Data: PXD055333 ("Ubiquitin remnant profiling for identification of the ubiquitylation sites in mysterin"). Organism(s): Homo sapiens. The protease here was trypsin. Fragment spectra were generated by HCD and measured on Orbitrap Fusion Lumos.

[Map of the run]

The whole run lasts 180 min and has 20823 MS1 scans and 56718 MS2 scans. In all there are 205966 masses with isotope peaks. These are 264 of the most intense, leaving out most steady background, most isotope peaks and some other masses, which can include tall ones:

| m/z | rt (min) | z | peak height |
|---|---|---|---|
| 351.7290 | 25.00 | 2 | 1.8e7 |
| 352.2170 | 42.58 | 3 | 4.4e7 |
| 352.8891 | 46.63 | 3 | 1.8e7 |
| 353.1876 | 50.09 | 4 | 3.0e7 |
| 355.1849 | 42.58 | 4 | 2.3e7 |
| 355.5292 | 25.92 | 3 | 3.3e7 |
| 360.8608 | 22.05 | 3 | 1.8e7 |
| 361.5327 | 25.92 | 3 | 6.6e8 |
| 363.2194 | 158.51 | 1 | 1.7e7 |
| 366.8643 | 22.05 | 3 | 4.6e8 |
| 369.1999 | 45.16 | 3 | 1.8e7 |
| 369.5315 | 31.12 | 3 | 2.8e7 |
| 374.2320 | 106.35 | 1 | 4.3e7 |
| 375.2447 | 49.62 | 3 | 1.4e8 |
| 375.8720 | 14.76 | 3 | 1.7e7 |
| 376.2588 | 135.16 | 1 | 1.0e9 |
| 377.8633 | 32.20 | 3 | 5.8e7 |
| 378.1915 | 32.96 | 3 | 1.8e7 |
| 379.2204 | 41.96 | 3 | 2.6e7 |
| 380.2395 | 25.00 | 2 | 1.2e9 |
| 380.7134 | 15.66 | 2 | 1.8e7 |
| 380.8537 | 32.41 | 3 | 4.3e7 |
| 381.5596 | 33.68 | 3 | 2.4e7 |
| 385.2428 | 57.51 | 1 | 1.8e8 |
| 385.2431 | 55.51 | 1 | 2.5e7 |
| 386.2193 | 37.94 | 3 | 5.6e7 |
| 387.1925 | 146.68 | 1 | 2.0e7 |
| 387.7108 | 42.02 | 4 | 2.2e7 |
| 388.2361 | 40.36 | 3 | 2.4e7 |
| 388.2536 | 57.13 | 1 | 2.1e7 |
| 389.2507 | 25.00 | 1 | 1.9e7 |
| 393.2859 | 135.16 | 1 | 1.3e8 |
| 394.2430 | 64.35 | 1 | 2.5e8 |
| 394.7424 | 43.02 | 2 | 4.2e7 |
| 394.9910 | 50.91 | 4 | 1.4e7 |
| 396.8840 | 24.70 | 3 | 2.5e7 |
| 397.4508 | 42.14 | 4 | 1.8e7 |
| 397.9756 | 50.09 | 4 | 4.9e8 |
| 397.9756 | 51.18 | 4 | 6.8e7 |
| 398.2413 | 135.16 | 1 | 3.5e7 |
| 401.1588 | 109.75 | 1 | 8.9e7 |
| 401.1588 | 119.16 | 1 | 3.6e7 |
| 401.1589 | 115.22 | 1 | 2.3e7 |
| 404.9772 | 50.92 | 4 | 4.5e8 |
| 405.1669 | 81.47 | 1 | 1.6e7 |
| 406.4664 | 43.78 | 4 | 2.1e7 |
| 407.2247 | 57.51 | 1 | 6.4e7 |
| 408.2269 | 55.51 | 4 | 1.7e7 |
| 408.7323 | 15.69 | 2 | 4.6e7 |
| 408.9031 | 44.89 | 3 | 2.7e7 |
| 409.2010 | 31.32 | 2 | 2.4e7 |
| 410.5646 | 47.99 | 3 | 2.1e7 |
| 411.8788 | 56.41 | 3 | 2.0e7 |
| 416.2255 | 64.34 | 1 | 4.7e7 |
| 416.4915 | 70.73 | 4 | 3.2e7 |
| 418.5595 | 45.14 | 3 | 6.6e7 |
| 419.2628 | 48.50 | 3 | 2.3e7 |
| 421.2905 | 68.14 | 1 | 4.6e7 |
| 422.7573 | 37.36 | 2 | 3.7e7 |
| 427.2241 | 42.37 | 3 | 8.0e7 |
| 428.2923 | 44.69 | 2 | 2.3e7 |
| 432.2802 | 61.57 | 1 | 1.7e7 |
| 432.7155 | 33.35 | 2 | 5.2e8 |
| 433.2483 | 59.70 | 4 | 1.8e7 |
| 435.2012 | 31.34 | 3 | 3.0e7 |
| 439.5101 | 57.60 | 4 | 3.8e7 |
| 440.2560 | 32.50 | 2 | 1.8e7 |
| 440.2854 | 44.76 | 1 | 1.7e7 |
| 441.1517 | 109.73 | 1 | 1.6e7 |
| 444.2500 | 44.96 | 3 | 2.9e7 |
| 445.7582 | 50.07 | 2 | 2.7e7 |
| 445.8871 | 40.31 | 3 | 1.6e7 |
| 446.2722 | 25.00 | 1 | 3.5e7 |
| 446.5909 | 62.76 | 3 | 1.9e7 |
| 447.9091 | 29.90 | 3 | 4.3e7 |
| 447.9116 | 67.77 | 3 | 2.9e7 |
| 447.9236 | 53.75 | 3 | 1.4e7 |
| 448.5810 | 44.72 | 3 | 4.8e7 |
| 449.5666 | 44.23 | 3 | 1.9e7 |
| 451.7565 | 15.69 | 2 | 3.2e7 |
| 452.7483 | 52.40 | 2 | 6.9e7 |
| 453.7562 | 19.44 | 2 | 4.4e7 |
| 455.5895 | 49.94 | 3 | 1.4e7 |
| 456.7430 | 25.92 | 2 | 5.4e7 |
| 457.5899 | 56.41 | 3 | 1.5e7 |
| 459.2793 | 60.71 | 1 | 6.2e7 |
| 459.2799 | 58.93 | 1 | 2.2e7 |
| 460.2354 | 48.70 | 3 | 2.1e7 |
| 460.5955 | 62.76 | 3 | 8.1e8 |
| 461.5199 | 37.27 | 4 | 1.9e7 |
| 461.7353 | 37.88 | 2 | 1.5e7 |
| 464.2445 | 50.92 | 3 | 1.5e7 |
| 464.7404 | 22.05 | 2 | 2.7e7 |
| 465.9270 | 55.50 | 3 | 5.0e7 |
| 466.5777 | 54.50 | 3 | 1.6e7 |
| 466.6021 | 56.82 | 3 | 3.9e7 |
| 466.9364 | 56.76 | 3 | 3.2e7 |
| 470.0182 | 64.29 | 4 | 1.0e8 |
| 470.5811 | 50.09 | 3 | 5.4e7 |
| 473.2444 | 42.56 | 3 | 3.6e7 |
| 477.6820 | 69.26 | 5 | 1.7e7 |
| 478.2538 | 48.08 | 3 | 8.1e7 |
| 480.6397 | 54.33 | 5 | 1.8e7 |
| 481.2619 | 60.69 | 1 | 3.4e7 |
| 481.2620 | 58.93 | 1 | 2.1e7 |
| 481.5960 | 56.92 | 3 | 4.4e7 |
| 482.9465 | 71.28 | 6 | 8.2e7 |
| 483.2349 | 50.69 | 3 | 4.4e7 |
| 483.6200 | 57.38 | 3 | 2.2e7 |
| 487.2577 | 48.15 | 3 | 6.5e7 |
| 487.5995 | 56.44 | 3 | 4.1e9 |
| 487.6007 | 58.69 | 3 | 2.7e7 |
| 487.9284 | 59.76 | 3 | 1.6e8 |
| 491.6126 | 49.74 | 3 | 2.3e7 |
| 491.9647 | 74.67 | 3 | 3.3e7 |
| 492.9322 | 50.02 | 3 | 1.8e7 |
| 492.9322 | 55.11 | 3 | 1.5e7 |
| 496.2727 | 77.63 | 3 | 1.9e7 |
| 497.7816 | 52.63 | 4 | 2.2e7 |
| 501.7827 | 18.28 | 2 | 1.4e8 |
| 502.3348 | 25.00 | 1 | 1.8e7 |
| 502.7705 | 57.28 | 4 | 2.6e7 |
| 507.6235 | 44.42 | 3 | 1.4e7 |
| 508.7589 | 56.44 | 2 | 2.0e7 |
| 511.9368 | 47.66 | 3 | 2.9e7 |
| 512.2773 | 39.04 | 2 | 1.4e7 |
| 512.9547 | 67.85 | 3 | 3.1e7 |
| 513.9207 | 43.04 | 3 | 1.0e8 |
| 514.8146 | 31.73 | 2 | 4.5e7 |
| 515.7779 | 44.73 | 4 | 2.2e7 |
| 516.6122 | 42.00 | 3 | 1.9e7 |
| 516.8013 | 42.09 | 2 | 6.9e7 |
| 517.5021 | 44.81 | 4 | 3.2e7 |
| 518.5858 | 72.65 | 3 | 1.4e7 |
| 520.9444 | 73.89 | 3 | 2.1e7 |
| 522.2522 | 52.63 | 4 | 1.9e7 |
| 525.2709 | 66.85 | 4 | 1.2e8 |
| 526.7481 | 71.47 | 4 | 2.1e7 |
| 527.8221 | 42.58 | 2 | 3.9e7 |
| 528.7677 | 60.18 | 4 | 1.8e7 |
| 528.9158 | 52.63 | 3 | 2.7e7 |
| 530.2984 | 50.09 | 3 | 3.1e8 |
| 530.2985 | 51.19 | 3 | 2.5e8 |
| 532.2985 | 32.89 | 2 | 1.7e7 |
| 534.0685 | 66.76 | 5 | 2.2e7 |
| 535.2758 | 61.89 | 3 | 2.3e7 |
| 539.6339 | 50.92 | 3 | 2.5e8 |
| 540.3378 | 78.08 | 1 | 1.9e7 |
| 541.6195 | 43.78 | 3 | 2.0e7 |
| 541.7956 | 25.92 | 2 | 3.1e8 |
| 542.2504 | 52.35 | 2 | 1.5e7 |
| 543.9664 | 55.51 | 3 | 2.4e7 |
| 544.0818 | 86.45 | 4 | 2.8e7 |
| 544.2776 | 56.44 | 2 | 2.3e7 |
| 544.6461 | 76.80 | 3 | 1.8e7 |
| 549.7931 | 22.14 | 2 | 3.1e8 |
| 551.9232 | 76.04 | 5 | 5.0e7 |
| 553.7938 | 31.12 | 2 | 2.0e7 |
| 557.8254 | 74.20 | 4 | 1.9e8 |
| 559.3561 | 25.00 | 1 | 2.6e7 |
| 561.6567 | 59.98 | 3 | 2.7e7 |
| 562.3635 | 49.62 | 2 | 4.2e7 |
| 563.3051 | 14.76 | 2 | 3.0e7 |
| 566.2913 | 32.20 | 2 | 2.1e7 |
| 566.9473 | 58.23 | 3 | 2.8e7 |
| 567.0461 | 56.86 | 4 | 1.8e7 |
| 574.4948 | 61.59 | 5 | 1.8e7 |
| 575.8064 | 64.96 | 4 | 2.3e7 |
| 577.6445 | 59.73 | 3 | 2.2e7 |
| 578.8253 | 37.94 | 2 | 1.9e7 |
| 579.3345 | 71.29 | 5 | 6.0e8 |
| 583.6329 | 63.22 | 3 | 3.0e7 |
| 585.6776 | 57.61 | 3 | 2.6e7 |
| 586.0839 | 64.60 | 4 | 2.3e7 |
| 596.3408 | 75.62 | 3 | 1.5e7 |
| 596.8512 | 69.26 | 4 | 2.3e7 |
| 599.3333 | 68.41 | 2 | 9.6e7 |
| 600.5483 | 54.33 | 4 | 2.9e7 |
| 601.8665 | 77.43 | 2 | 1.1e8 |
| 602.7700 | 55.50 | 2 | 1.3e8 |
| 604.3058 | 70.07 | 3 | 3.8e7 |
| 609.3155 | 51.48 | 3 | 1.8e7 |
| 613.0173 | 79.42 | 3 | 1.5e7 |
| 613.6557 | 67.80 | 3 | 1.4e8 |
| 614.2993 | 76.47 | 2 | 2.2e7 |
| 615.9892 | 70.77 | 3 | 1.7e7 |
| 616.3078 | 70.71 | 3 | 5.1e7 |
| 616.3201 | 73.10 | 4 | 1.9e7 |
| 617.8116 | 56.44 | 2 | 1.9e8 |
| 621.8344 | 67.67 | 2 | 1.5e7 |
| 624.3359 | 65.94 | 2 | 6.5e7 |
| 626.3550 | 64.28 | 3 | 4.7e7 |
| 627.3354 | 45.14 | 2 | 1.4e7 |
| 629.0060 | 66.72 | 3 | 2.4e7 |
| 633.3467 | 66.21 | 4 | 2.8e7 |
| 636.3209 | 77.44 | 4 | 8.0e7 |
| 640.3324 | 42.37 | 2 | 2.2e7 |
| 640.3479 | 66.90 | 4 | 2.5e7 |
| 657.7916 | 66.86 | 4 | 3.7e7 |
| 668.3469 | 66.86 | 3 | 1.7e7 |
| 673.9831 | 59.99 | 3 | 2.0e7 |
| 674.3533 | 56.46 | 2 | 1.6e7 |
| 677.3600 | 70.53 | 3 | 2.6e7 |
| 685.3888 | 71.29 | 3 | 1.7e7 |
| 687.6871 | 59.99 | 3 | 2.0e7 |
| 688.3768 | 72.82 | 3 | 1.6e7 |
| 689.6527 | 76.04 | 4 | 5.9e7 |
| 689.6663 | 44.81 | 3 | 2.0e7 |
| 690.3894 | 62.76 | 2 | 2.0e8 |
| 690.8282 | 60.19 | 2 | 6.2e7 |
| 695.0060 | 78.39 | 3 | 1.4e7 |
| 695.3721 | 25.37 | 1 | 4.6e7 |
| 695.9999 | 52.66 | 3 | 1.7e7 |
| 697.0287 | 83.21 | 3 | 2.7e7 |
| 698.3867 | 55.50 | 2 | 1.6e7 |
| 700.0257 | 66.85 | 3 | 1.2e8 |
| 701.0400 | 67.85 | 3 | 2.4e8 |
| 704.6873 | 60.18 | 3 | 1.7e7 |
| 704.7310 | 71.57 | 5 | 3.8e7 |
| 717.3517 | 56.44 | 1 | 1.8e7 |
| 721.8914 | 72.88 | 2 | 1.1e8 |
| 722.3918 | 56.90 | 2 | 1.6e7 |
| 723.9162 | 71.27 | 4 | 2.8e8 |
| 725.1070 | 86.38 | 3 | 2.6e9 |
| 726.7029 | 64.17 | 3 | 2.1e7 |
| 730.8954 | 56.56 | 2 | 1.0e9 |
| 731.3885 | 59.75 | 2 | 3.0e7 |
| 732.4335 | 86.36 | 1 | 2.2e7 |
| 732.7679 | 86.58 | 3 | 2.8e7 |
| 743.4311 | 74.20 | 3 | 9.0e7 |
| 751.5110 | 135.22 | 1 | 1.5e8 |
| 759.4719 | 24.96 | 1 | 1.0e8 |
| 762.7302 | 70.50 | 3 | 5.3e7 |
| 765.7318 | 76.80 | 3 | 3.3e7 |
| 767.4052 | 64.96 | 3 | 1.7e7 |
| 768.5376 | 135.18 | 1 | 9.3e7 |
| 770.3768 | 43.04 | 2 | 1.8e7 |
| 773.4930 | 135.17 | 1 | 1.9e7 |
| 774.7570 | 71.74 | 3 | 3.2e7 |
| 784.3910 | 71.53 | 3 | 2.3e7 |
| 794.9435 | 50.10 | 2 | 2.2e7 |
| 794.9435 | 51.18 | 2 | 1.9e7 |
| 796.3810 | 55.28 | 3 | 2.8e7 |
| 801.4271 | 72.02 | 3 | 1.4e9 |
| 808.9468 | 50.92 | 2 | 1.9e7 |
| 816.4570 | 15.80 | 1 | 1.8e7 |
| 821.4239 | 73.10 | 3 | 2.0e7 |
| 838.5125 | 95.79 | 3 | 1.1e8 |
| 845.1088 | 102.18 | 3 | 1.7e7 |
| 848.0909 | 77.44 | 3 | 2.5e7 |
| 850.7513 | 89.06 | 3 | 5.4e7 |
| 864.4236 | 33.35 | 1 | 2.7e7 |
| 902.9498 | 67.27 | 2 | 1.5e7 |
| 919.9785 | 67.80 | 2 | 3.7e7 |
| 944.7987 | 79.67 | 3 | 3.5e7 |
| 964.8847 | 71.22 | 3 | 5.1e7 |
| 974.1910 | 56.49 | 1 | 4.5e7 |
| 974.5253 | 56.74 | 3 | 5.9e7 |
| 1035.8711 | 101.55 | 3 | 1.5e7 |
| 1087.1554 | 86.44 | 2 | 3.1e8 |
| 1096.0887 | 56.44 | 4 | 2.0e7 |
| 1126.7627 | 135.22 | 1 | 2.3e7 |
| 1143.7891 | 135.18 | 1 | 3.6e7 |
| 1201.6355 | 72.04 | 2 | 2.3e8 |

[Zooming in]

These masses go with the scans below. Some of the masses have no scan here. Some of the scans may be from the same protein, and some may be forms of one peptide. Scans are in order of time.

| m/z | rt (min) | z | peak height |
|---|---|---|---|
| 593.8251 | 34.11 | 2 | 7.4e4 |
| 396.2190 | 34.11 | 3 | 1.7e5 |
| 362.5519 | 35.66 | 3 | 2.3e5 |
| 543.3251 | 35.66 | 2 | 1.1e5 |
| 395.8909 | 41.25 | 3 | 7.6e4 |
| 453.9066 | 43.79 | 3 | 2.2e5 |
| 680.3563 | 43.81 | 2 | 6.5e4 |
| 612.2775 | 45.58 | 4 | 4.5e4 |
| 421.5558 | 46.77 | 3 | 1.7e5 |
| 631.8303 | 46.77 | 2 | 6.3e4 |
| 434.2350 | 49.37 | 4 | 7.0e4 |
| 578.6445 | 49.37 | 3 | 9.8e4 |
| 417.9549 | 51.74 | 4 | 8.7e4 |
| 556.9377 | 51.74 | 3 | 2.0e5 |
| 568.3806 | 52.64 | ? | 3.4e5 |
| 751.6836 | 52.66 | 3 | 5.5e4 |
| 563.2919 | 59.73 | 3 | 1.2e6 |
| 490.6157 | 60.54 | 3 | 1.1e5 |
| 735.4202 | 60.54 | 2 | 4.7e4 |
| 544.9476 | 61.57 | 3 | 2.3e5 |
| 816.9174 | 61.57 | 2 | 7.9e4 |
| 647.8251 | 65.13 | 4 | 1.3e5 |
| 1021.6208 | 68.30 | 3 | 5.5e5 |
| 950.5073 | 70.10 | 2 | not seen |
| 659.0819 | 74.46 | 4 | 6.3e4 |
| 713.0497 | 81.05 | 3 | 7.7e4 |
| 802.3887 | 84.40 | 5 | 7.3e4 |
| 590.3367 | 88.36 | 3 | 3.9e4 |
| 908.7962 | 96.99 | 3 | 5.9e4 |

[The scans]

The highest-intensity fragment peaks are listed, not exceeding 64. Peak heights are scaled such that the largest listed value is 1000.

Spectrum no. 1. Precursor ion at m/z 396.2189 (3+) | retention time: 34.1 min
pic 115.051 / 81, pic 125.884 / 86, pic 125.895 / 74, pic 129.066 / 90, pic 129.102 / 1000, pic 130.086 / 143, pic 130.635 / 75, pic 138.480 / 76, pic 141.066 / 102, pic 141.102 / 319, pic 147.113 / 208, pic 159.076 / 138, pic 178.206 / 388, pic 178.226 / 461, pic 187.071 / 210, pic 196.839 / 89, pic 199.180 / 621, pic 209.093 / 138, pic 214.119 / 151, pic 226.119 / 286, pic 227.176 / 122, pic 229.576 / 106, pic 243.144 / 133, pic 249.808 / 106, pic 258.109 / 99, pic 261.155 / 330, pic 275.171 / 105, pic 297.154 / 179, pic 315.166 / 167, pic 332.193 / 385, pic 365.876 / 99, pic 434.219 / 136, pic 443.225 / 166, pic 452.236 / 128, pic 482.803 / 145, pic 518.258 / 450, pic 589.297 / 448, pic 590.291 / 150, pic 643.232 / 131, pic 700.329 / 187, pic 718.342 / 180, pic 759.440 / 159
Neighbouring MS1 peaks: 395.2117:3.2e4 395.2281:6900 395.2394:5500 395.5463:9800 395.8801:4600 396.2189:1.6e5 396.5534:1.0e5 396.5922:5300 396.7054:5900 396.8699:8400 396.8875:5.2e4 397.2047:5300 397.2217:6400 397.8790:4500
Explained peaks: y1 at 147.113, y2 at 261.155, y3 at 332.193, y5 at 518.258, y6 at 589.297, y7 at 718.342, b2 at 227.176, y1-H2O at 129.102, y1-NH3 at 130.086, y2-H2O at 243.144, y3-NH3 at 315.166, y4-H2O at 443.225, y7-H2O at 700.329, a2 at 199.180, internal EAG at 258.109
Peptide candidates:
  LLK(gg)EAGEANK | 0.99

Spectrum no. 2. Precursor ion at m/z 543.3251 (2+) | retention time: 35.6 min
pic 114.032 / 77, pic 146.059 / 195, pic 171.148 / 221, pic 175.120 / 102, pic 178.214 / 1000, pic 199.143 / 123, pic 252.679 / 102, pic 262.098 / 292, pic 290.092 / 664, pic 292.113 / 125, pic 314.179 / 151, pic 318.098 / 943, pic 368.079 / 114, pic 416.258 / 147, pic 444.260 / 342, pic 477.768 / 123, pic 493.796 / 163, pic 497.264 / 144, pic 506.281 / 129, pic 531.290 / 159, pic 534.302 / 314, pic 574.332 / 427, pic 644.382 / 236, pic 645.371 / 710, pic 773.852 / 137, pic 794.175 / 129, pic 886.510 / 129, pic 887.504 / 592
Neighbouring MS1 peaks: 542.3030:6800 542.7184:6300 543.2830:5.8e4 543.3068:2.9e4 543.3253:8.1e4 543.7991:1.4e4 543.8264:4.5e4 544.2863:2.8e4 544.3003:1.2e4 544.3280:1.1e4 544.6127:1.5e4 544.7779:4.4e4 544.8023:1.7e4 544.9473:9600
Explained peaks: y1 at 175.120, y4 at 416.258, y6 at 574.332, y7 at 645.371, y8 at 887.504, y8²⁺ at 444.260, y9²⁺ at 493.796, b2 at 199.143, y7-H2O²⁺ at 314.179, a2 at 171.148
Peptide candidates:
  VVK(gg)AASGALR | 0.99

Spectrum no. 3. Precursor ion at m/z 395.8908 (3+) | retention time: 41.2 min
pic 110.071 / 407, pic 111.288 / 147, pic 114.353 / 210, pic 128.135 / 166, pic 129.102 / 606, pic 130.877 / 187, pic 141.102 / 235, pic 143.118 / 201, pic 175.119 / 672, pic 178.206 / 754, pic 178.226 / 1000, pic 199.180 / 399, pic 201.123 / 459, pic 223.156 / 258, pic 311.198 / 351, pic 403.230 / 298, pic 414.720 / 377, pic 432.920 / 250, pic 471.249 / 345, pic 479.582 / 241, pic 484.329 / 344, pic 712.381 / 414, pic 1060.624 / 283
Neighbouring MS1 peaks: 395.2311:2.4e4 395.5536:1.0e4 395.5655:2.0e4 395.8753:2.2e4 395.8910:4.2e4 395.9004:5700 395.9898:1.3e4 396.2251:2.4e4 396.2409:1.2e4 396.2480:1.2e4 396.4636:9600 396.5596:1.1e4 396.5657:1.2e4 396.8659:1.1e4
Explained peaks: none made
Peptide candidates: none found

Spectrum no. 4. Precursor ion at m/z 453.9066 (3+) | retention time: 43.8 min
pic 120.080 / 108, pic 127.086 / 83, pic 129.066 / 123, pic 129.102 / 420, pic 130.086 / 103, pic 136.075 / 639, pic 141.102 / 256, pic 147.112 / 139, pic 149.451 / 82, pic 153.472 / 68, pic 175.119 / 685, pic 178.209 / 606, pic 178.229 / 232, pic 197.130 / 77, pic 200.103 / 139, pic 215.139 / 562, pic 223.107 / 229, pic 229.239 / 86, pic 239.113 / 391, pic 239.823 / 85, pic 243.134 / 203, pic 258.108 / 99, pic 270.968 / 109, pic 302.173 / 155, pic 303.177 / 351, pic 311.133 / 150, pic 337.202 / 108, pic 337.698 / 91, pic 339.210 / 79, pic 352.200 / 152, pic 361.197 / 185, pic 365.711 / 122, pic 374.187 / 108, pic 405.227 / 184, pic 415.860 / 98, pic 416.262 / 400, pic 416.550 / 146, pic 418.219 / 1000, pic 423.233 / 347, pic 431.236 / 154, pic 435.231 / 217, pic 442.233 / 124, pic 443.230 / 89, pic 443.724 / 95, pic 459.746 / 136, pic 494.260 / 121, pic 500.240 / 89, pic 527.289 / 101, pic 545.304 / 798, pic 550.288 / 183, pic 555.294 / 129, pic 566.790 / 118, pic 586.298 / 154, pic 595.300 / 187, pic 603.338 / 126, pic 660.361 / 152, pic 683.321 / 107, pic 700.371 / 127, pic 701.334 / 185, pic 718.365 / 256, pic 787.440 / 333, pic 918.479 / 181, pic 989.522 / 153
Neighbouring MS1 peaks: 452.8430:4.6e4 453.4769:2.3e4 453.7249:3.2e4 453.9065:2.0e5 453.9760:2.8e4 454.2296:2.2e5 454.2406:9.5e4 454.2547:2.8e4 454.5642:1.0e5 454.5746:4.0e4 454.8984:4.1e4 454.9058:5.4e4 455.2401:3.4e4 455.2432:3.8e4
Explained peaks: y1 at 175.119, y2 at 303.177, y3 at 416.262, y4 at 545.304, y5 at 787.440, y6 at 918.479, y6²⁺ at 459.746, y7 at 989.522, b2 at 243.134, b4 at 442.233, y4-H2O at 527.289, y8-H2O²⁺ at 550.288, a2 at 215.139
Peptide candidates:
  LEQAMK(gg)EIQR | 0.99

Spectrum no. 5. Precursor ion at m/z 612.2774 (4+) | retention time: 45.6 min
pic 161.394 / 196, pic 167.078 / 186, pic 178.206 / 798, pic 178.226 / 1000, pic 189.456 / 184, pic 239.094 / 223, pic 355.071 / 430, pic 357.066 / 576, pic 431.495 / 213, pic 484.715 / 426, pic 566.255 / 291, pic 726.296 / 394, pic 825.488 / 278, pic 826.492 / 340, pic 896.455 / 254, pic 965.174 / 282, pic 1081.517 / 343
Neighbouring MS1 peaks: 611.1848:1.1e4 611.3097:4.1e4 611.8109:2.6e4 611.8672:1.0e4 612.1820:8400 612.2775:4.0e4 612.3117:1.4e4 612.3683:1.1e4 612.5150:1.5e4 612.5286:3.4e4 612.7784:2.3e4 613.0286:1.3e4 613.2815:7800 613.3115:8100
Explained peaks: y5 at 566.255, y6 at 726.296, y7²⁺ at 484.715, y8 at 1081.517
Peptide candidates:
  EKSDEEEQQYVIK(gg)C(cam)GTC(cam)TK | 0.60

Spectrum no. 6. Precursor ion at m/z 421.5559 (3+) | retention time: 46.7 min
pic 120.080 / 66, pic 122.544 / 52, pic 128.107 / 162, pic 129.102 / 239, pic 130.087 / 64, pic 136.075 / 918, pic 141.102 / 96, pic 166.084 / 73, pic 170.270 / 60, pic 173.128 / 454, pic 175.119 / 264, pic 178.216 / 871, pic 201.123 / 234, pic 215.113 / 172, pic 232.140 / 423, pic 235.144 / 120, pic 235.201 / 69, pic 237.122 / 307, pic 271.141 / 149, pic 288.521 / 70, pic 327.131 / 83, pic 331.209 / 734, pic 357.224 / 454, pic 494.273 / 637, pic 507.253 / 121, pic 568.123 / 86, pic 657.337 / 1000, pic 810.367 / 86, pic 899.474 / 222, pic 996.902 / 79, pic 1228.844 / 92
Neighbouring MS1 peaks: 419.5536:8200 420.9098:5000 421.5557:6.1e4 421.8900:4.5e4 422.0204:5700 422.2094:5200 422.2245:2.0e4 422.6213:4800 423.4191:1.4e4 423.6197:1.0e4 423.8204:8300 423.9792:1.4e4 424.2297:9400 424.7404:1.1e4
Explained peaks: y1 at 175.119, y2 at 232.140, y3 at 331.209, y4 at 494.273, y5 at 657.337, y6 at 899.474, b2 at 201.123, y2-NH3 at 215.113, b7-H2O²⁺ at 507.253, a2 at 173.128, internal YY at 327.131, Y immonium at 136.075
Peptide candidates:
  VTYK(gg)YYVGR | 0.99

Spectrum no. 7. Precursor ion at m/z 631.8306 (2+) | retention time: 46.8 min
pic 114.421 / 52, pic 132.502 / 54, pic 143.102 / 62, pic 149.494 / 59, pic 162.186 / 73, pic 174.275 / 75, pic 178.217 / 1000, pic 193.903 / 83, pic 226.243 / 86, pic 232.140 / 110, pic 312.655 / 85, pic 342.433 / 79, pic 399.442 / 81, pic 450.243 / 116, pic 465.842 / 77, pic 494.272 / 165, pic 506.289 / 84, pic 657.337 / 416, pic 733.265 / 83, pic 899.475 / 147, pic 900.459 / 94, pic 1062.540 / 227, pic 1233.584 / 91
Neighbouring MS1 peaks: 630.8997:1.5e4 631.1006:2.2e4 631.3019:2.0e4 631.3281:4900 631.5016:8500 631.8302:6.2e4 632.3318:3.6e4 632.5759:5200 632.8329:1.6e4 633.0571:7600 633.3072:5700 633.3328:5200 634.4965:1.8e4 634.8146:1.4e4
The same neutral mass as scan 6, in a different charge state and at about the same time. Shared peaks include scan 6's y2, y4, y5 and y6.
Explained peaks: y2 at 232.140, y4 at 494.272, y5 at 657.337, y6 at 899.475, y6²⁺ at 450.243, y7 at 1062.540
Peptide candidates:
  VTYK(gg)YYVGR | 0.99

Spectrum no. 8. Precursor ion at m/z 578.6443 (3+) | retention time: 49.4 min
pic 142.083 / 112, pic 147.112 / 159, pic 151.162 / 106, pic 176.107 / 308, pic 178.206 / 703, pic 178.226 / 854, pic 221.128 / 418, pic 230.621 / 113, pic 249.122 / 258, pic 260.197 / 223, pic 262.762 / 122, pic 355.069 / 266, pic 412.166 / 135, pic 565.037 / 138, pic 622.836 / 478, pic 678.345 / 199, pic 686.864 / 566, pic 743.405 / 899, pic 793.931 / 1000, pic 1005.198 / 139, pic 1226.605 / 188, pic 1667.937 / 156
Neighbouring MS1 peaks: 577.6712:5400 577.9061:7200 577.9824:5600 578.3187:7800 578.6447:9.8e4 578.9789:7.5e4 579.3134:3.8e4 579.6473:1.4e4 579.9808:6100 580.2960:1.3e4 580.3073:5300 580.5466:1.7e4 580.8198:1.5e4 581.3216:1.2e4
Explained peaks: y1 at 147.112, y2 at 260.197, y9²⁺ at 622.836, y10²⁺ at 686.864, y11²⁺ at 743.405, y12²⁺ at 793.931, b2 at 249.122, y10-NH3²⁺ at 678.345, a2 at 221.128
Peptide candidates:
  FTIQNEK(gg)REDVLK | 0.98

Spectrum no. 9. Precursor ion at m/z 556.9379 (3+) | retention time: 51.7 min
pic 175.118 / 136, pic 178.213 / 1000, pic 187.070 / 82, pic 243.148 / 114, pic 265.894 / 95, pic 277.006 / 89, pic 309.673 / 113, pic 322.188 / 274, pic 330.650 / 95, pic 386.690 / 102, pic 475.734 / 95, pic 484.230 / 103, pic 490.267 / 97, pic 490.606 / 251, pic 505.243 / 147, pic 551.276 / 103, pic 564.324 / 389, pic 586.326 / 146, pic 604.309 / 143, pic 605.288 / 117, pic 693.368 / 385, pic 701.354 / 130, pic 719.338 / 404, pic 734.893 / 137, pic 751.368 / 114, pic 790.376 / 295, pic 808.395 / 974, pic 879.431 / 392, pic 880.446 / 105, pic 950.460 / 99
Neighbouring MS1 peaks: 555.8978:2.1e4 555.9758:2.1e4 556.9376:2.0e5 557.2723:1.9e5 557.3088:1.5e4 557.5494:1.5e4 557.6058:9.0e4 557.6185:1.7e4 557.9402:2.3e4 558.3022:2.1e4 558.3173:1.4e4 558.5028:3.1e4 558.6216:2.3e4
Explained peaks: y1 at 175.118, y2 at 322.188, y3 at 564.324, y4 at 693.368, y5 at 808.395, y6 at 879.431, y7 at 950.460, y7²⁺ at 475.734, b2 at 243.148, b4 at 505.243, b5 at 604.309, b6 at 719.338, b7 at 790.376, b7-H2O²⁺ at 386.690, internal DA at 187.070, internal KFDV at 490.267
Peptide candidates:
  NKFDVDAADEK(gg)FR | 0.99

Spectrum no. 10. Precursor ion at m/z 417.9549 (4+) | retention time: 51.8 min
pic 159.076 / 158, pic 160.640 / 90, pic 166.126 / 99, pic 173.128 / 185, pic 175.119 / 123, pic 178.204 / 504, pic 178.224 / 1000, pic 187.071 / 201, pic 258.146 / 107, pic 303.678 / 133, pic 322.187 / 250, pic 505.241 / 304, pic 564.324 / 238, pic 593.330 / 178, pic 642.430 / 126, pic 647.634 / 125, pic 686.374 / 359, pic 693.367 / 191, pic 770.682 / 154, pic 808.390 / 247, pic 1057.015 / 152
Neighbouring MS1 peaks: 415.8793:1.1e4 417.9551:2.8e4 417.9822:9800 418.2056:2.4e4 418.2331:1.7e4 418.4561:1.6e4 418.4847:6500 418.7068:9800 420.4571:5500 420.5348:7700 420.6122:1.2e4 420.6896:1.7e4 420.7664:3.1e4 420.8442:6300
Same neutral mass as scan 9, at another charge and at about the same time. Shared peaks include scan 9's b4, y1, y2, y3, y4 and y5.
Explained peaks: y1 at 175.119, y2 at 322.187, y3 at 564.324, y4 at 693.367, y5 at 808.390, b4 at 505.241
Peptide candidates:
  NKFDVDAADEK(gg)FR | 0.99

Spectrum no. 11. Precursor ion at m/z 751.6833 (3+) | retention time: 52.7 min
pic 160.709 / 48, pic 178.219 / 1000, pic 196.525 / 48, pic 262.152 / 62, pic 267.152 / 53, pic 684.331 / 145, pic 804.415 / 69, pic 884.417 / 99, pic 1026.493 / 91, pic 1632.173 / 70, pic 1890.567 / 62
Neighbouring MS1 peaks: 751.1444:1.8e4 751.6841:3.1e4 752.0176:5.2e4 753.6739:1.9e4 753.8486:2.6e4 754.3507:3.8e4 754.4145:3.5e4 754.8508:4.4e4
Explained peaks: y13²⁺ at 804.415, y14²⁺ at 884.417, y17³⁺ at 684.331
Peptide candidates:
  DSPSVC(cam)SNLAAK(gg)HSFYNNK | 0.45
  DSPSVC(cam)SNLAAKHSFYNNK(gg) | 0.15
Positional isomers that this scan does not fully resolve.

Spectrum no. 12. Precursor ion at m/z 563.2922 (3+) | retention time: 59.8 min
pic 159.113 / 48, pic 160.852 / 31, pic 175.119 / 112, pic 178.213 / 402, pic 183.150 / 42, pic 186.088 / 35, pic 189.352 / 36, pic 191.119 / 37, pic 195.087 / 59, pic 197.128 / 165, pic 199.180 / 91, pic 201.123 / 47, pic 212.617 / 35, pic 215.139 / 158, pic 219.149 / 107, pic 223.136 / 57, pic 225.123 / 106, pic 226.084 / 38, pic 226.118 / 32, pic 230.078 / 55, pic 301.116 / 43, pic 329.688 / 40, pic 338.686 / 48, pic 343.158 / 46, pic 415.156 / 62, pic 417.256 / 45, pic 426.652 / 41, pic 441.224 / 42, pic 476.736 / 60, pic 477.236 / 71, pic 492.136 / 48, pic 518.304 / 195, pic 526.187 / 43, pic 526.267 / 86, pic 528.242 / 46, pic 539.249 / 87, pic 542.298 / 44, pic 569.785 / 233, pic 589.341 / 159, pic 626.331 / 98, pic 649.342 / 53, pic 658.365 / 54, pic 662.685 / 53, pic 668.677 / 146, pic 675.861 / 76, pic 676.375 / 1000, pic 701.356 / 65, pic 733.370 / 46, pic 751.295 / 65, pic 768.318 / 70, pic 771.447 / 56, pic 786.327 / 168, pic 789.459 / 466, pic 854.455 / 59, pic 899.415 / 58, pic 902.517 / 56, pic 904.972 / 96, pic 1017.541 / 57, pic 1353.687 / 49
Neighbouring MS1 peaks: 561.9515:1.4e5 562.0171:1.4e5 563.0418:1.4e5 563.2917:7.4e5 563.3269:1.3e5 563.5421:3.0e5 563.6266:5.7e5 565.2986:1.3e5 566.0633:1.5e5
Explained peaks: y1 at 175.119, y2 at 417.256, y3 at 518.304, y4 at 589.341, y5 at 676.375, y6 at 789.459, b7 at 786.327, b8 at 899.415, y5-H2O at 658.365, y5-H2O²⁺ at 329.688, y6-H2O at 771.447, b2-H2O at 225.123, b5-H2O at 539.249, b7-H2O at 768.318, a2 at 215.139, internal NA at 186.088, internal LS at 201.123, internal ND at 230.078, internal AND at 301.116, internal NDL at 343.158, internal NAND at 415.156
Peptide candidates:
  ELENANDLLSATK(gg)R | 0.99

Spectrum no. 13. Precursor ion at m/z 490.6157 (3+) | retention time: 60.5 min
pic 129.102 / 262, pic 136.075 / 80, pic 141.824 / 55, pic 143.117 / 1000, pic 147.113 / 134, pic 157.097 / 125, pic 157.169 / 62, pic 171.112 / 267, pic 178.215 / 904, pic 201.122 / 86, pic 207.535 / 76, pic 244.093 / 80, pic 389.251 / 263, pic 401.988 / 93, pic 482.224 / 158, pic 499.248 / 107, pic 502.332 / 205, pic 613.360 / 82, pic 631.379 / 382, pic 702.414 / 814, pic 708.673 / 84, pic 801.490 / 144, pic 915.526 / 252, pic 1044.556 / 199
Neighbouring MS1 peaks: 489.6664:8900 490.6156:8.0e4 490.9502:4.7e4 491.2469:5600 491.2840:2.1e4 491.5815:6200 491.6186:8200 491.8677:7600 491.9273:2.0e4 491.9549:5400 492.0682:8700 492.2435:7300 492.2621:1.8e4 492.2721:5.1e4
Explained peaks: y1 at 147.113, y2 at 389.251, y3 at 502.332, y4 at 631.379, y5 at 702.414, y6 at 801.490, y7 at 915.526, y8 at 1044.556, b2 at 171.112, y1-H2O at 129.102, y4-H2O at 613.360, a2 at 143.117, internal VG at 157.097, internal EN at 244.093
Peptide candidates:
  GIVGVENVAELK(gg)K | 0.99

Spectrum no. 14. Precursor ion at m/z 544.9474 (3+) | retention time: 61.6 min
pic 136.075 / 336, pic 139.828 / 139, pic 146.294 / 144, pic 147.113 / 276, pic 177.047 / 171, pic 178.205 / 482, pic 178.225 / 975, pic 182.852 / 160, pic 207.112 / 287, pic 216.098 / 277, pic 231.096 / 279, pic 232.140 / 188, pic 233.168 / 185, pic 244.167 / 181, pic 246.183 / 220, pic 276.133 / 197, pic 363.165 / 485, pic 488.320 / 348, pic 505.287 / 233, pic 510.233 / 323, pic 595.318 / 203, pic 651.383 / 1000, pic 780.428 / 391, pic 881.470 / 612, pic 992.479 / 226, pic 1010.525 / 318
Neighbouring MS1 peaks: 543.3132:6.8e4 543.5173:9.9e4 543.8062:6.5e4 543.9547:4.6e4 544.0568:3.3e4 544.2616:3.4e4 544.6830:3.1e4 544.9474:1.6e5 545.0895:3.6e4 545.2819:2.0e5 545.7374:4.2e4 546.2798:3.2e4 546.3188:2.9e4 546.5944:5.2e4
Explained peaks: y1 at 147.113, y2 at 246.183, y3 at 488.320, y4 at 651.383, y5 at 780.428, y6 at 881.470, y7 at 1010.525, b3 at 363.165, b4 at 510.233, a2 at 207.112, internal SQ at 216.098, internal ET at 231.096, internal QF at 276.133, Y immonium at 136.075
Peptide candidates:
  FSQFLETEYK(gg)VK | 0.99

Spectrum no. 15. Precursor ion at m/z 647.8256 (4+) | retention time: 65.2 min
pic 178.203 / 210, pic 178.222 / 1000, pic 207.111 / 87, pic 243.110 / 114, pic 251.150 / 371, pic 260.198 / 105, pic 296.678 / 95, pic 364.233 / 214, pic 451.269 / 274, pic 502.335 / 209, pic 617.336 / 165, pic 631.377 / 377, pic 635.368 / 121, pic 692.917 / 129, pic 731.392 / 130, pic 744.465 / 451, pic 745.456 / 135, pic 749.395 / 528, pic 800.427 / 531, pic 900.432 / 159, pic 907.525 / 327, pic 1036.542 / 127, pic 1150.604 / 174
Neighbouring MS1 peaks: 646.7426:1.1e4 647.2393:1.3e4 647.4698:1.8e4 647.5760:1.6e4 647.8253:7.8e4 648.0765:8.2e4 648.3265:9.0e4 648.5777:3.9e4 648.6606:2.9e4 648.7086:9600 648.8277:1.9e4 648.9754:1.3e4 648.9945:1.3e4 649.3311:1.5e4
Explained peaks: y2 at 260.198, y3 at 502.335, y4 at 631.377, y5 at 744.465, y6 at 907.525, y8 at 1150.604, b2 at 251.150, b3 at 364.233, b4 at 451.269, b7 at 749.395, b6-H2O at 617.336, b7-H2O at 731.392, internal NQ at 243.110
Peptide candidates:
  LHISPSNMTNQNTNEYLEK(gg)IK | 0.99

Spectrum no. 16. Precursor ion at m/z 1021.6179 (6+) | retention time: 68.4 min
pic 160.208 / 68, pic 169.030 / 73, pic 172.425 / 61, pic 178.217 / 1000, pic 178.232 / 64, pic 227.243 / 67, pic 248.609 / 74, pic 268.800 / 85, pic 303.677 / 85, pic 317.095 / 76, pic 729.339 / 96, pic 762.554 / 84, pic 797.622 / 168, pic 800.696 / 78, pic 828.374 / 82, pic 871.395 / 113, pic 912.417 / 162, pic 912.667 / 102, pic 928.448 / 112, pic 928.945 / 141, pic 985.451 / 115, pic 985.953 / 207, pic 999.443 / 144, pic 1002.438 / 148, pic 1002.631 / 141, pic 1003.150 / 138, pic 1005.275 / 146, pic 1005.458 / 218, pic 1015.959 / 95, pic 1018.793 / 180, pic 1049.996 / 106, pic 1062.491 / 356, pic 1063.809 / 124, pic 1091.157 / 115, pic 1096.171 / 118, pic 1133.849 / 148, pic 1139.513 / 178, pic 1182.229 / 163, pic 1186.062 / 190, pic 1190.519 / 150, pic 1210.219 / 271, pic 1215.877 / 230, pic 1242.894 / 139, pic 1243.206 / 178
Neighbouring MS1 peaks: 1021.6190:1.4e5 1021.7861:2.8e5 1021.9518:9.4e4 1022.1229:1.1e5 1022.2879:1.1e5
Explained peaks: none made
Peptide candidates: unidentified

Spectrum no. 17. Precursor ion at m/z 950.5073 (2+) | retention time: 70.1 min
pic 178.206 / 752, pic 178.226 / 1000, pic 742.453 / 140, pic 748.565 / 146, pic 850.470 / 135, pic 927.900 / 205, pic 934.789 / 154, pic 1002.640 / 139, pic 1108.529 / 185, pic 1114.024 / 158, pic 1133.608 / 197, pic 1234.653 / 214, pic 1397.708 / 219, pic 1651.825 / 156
Explained peaks: y8 at 742.453, y12 at 1133.608, y13 at 1234.653, y14 at 1397.708
Peptide candidates:
  FIK(gg)YTGYGNAAGLLAAR | 0.90

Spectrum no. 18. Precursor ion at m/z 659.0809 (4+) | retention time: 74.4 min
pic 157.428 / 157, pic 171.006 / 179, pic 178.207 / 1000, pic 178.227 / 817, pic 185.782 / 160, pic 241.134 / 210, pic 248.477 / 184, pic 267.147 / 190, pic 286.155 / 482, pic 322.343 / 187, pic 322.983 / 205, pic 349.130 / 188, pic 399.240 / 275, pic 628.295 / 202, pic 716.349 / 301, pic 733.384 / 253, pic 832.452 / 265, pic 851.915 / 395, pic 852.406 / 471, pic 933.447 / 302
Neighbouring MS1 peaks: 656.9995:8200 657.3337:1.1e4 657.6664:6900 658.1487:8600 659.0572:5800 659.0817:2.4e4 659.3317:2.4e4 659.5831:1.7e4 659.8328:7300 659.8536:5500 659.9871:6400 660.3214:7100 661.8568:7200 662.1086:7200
Explained peaks: y5 at 733.384, y6 at 832.452, y14²⁺ at 851.915, y15²⁺ at 933.447, b2 at 286.155, b3 at 399.240, y5-NH3 at 716.349
Peptide candidates:
  VWLLQQYSGMTHEDIVQESK(gg)K | 0.85

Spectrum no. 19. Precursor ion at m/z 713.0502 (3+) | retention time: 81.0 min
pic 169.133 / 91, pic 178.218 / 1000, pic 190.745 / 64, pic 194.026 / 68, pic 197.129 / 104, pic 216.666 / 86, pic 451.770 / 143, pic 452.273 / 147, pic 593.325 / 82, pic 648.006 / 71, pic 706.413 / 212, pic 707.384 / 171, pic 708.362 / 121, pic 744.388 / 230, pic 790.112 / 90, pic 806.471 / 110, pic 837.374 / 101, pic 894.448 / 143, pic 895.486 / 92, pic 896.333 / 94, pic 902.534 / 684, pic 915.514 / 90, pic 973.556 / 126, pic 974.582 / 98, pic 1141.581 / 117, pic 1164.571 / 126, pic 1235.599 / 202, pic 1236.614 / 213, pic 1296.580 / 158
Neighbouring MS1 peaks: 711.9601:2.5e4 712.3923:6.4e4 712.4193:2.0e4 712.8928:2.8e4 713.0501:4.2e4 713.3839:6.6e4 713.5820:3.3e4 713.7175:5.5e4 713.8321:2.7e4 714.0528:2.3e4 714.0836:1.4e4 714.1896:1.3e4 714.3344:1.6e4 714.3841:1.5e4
Explained peaks: y5 at 593.325, y6 at 706.413, y8 at 902.534, y8²⁺ at 451.770, y9 at 973.556, b9 at 1164.571, b10 at 1235.599, parent-NH3³⁺ at 707.384, y8²⁺ M+1 at 452.273
Peptide candidates:
  KGPEFTK(gg)DFAPVIVEAFK | 0.35
  K(gg)GPEFTKDFAPVIVEAFK | 0.25
Positional isomers that this scan does not fully resolve.

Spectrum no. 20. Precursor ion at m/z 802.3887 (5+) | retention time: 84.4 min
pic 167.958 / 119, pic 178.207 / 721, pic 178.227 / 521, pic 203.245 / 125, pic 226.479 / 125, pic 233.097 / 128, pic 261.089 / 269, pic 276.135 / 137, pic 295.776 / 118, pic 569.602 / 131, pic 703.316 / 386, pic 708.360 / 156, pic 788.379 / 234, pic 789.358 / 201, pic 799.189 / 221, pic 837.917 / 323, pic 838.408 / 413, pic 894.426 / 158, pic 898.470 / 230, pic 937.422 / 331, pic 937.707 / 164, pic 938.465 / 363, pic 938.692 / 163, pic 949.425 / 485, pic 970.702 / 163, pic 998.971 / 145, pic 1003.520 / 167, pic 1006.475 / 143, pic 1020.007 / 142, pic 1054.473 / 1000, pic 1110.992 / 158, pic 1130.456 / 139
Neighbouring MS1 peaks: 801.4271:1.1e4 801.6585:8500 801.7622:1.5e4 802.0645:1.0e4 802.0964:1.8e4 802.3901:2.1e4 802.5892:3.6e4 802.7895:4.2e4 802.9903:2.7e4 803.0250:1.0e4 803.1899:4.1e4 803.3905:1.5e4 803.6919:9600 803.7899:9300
Explained peaks: y5 at 789.358, y14²⁺ at 937.422, y16²⁺ at 1054.473, y16³⁺ at 703.316, y17²⁺ at 1110.992, b2 at 261.089, b14²⁺ at 788.379, b15²⁺ at 837.917, a2 at 233.097
Peptide candidates:
  MEIVDHALHALTDEVIIPHSGWEREPNEDC(cam)K(gg)PR | 0.60

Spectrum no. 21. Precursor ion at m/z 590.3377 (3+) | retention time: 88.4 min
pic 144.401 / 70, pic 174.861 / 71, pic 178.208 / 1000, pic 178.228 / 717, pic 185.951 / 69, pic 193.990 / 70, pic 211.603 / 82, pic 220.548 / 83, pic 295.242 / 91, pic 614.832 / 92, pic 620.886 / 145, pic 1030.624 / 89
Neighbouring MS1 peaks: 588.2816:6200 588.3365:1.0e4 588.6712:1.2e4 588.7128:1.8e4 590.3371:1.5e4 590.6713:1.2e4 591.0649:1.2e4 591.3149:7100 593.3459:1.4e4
Explained peaks: y8 at 1030.624, y10²⁺ at 620.886
Peptide candidates:
  GVDWAPLLSTLK(gg)INK | 0.45
  GVDWAPLLSTLKINK(gg) | 0.15
Positional isomers that this scan does not fully resolve.

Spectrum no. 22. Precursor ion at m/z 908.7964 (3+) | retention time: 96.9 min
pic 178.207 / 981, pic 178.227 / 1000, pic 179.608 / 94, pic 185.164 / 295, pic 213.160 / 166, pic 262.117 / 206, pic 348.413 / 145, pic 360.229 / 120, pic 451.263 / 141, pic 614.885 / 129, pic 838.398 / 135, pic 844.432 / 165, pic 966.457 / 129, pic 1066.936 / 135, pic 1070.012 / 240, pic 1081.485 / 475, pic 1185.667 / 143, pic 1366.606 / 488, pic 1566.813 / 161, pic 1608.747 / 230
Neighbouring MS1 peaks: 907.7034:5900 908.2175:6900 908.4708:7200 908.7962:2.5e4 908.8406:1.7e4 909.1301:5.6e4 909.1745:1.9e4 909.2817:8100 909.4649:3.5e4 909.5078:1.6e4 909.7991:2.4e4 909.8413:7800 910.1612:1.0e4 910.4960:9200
Explained peaks: y3 at 451.263, y8 at 966.457, y9 at 1081.485, y12 at 1366.606, y13 at 1608.747, b2 at 213.160, b3 at 360.229, a2 at 185.164
Peptide candidates:
  VLFNITLDSIK(gg)GEVDEEDAALYR | 0.90

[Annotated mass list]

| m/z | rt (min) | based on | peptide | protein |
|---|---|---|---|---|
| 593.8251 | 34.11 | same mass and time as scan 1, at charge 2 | LLK(gg)EAGEANK | TPR |
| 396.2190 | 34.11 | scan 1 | LLK(gg)EAGEANK | TPR |
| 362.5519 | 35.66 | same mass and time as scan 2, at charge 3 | VVK(gg)AASGALR | CTNND1 |
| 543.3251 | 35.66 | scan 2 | VVK(gg)AASGALR | CTNND1 |
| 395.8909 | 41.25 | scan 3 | not assigned | - |
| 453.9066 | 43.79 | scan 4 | LEQAMK(gg)EIQR | TPR |
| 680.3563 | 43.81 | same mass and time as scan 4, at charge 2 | LEQAMK(gg)EIQR | TPR |
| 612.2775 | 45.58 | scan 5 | EKSDEEEQQYVIK(gg)C(cam)GTC(cam)TK (uncertain) | ZNF451, if the peptide is right |
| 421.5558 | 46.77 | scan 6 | VTYK(gg)YYVGR | PCID2 |
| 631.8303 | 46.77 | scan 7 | VTYK(gg)YYVGR | PCID2 |
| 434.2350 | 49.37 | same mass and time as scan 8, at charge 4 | FTIQNEK(gg)REDVLK | PLSCR1 |
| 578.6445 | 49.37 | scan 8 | FTIQNEK(gg)REDVLK | PLSCR1 |
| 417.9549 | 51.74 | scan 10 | NKFDVDAADEK(gg)FR | XRN2 |
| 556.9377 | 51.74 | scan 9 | NKFDVDAADEK(gg)FR | XRN2 |
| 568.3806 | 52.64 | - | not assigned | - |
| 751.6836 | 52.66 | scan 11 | DSPSVC(cam)SNLAAK(gg)HSFYNNK (only a guess) | ZC3H7B, if the peptide is right |
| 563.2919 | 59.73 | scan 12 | ELENANDLLSATK(gg)R | TPR |
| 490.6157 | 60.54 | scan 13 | GIVGVENVAELK(gg)K | PYGL |
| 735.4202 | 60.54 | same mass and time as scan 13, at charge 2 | GIVGVENVAELK(gg)K | PYGL |
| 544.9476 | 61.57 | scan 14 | FSQFLETEYK(gg)VK | PYGL |
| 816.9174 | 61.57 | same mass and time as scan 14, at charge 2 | FSQFLETEYK(gg)VK | PYGL |
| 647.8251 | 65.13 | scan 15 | LHISPSNMTNQNTNEYLEK(gg)IK | HDAC1 |
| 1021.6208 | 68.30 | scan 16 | not assigned | - |
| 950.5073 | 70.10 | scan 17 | FIK(gg)YTGYGNAAGLLAAR | RIC8A |
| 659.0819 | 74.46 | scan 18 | VWLLQQYSGMTHEDIVQESK(gg)K | ZC3H7B |
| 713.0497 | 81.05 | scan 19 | KGPEFTK(gg)DFAPVIVEAFK (only a guess) | RPRD1A, if the peptide is right |
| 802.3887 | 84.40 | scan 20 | MEIVDHALHALTDEVIIPHSGWEREPNEDC(cam)K(gg)PR (uncertain) | CTNND1, if the peptide is right |
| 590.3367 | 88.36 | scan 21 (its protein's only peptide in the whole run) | GVDWAPLLSTLK(gg)INK (only a guess) | CEP78, if the peptide is right (rests on one peptide) |
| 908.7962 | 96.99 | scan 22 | VLFNITLDSIK(gg)GEVDEEDAALYR | RIC8A |

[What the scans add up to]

- Scans 1, 4 and 12: 3 peptides of Nucleoprotein TPR (TPR, P12270). These scans cover residues 313-322, 352-365 and 458-467 of its 2363 residues.
- Scans 13 and 14: 2 peptides of Glycogen phosphorylase, liver form (PYGL, P06737). These scans cover residues 18-30 and 546-557 of its 847 residues.
- Scans 17 and 22: 2 peptides of Chaperone Ric-8A (RIC8A, Q9NPQ8). These scans cover residues 227-249 and 407-423 of its 531 residues.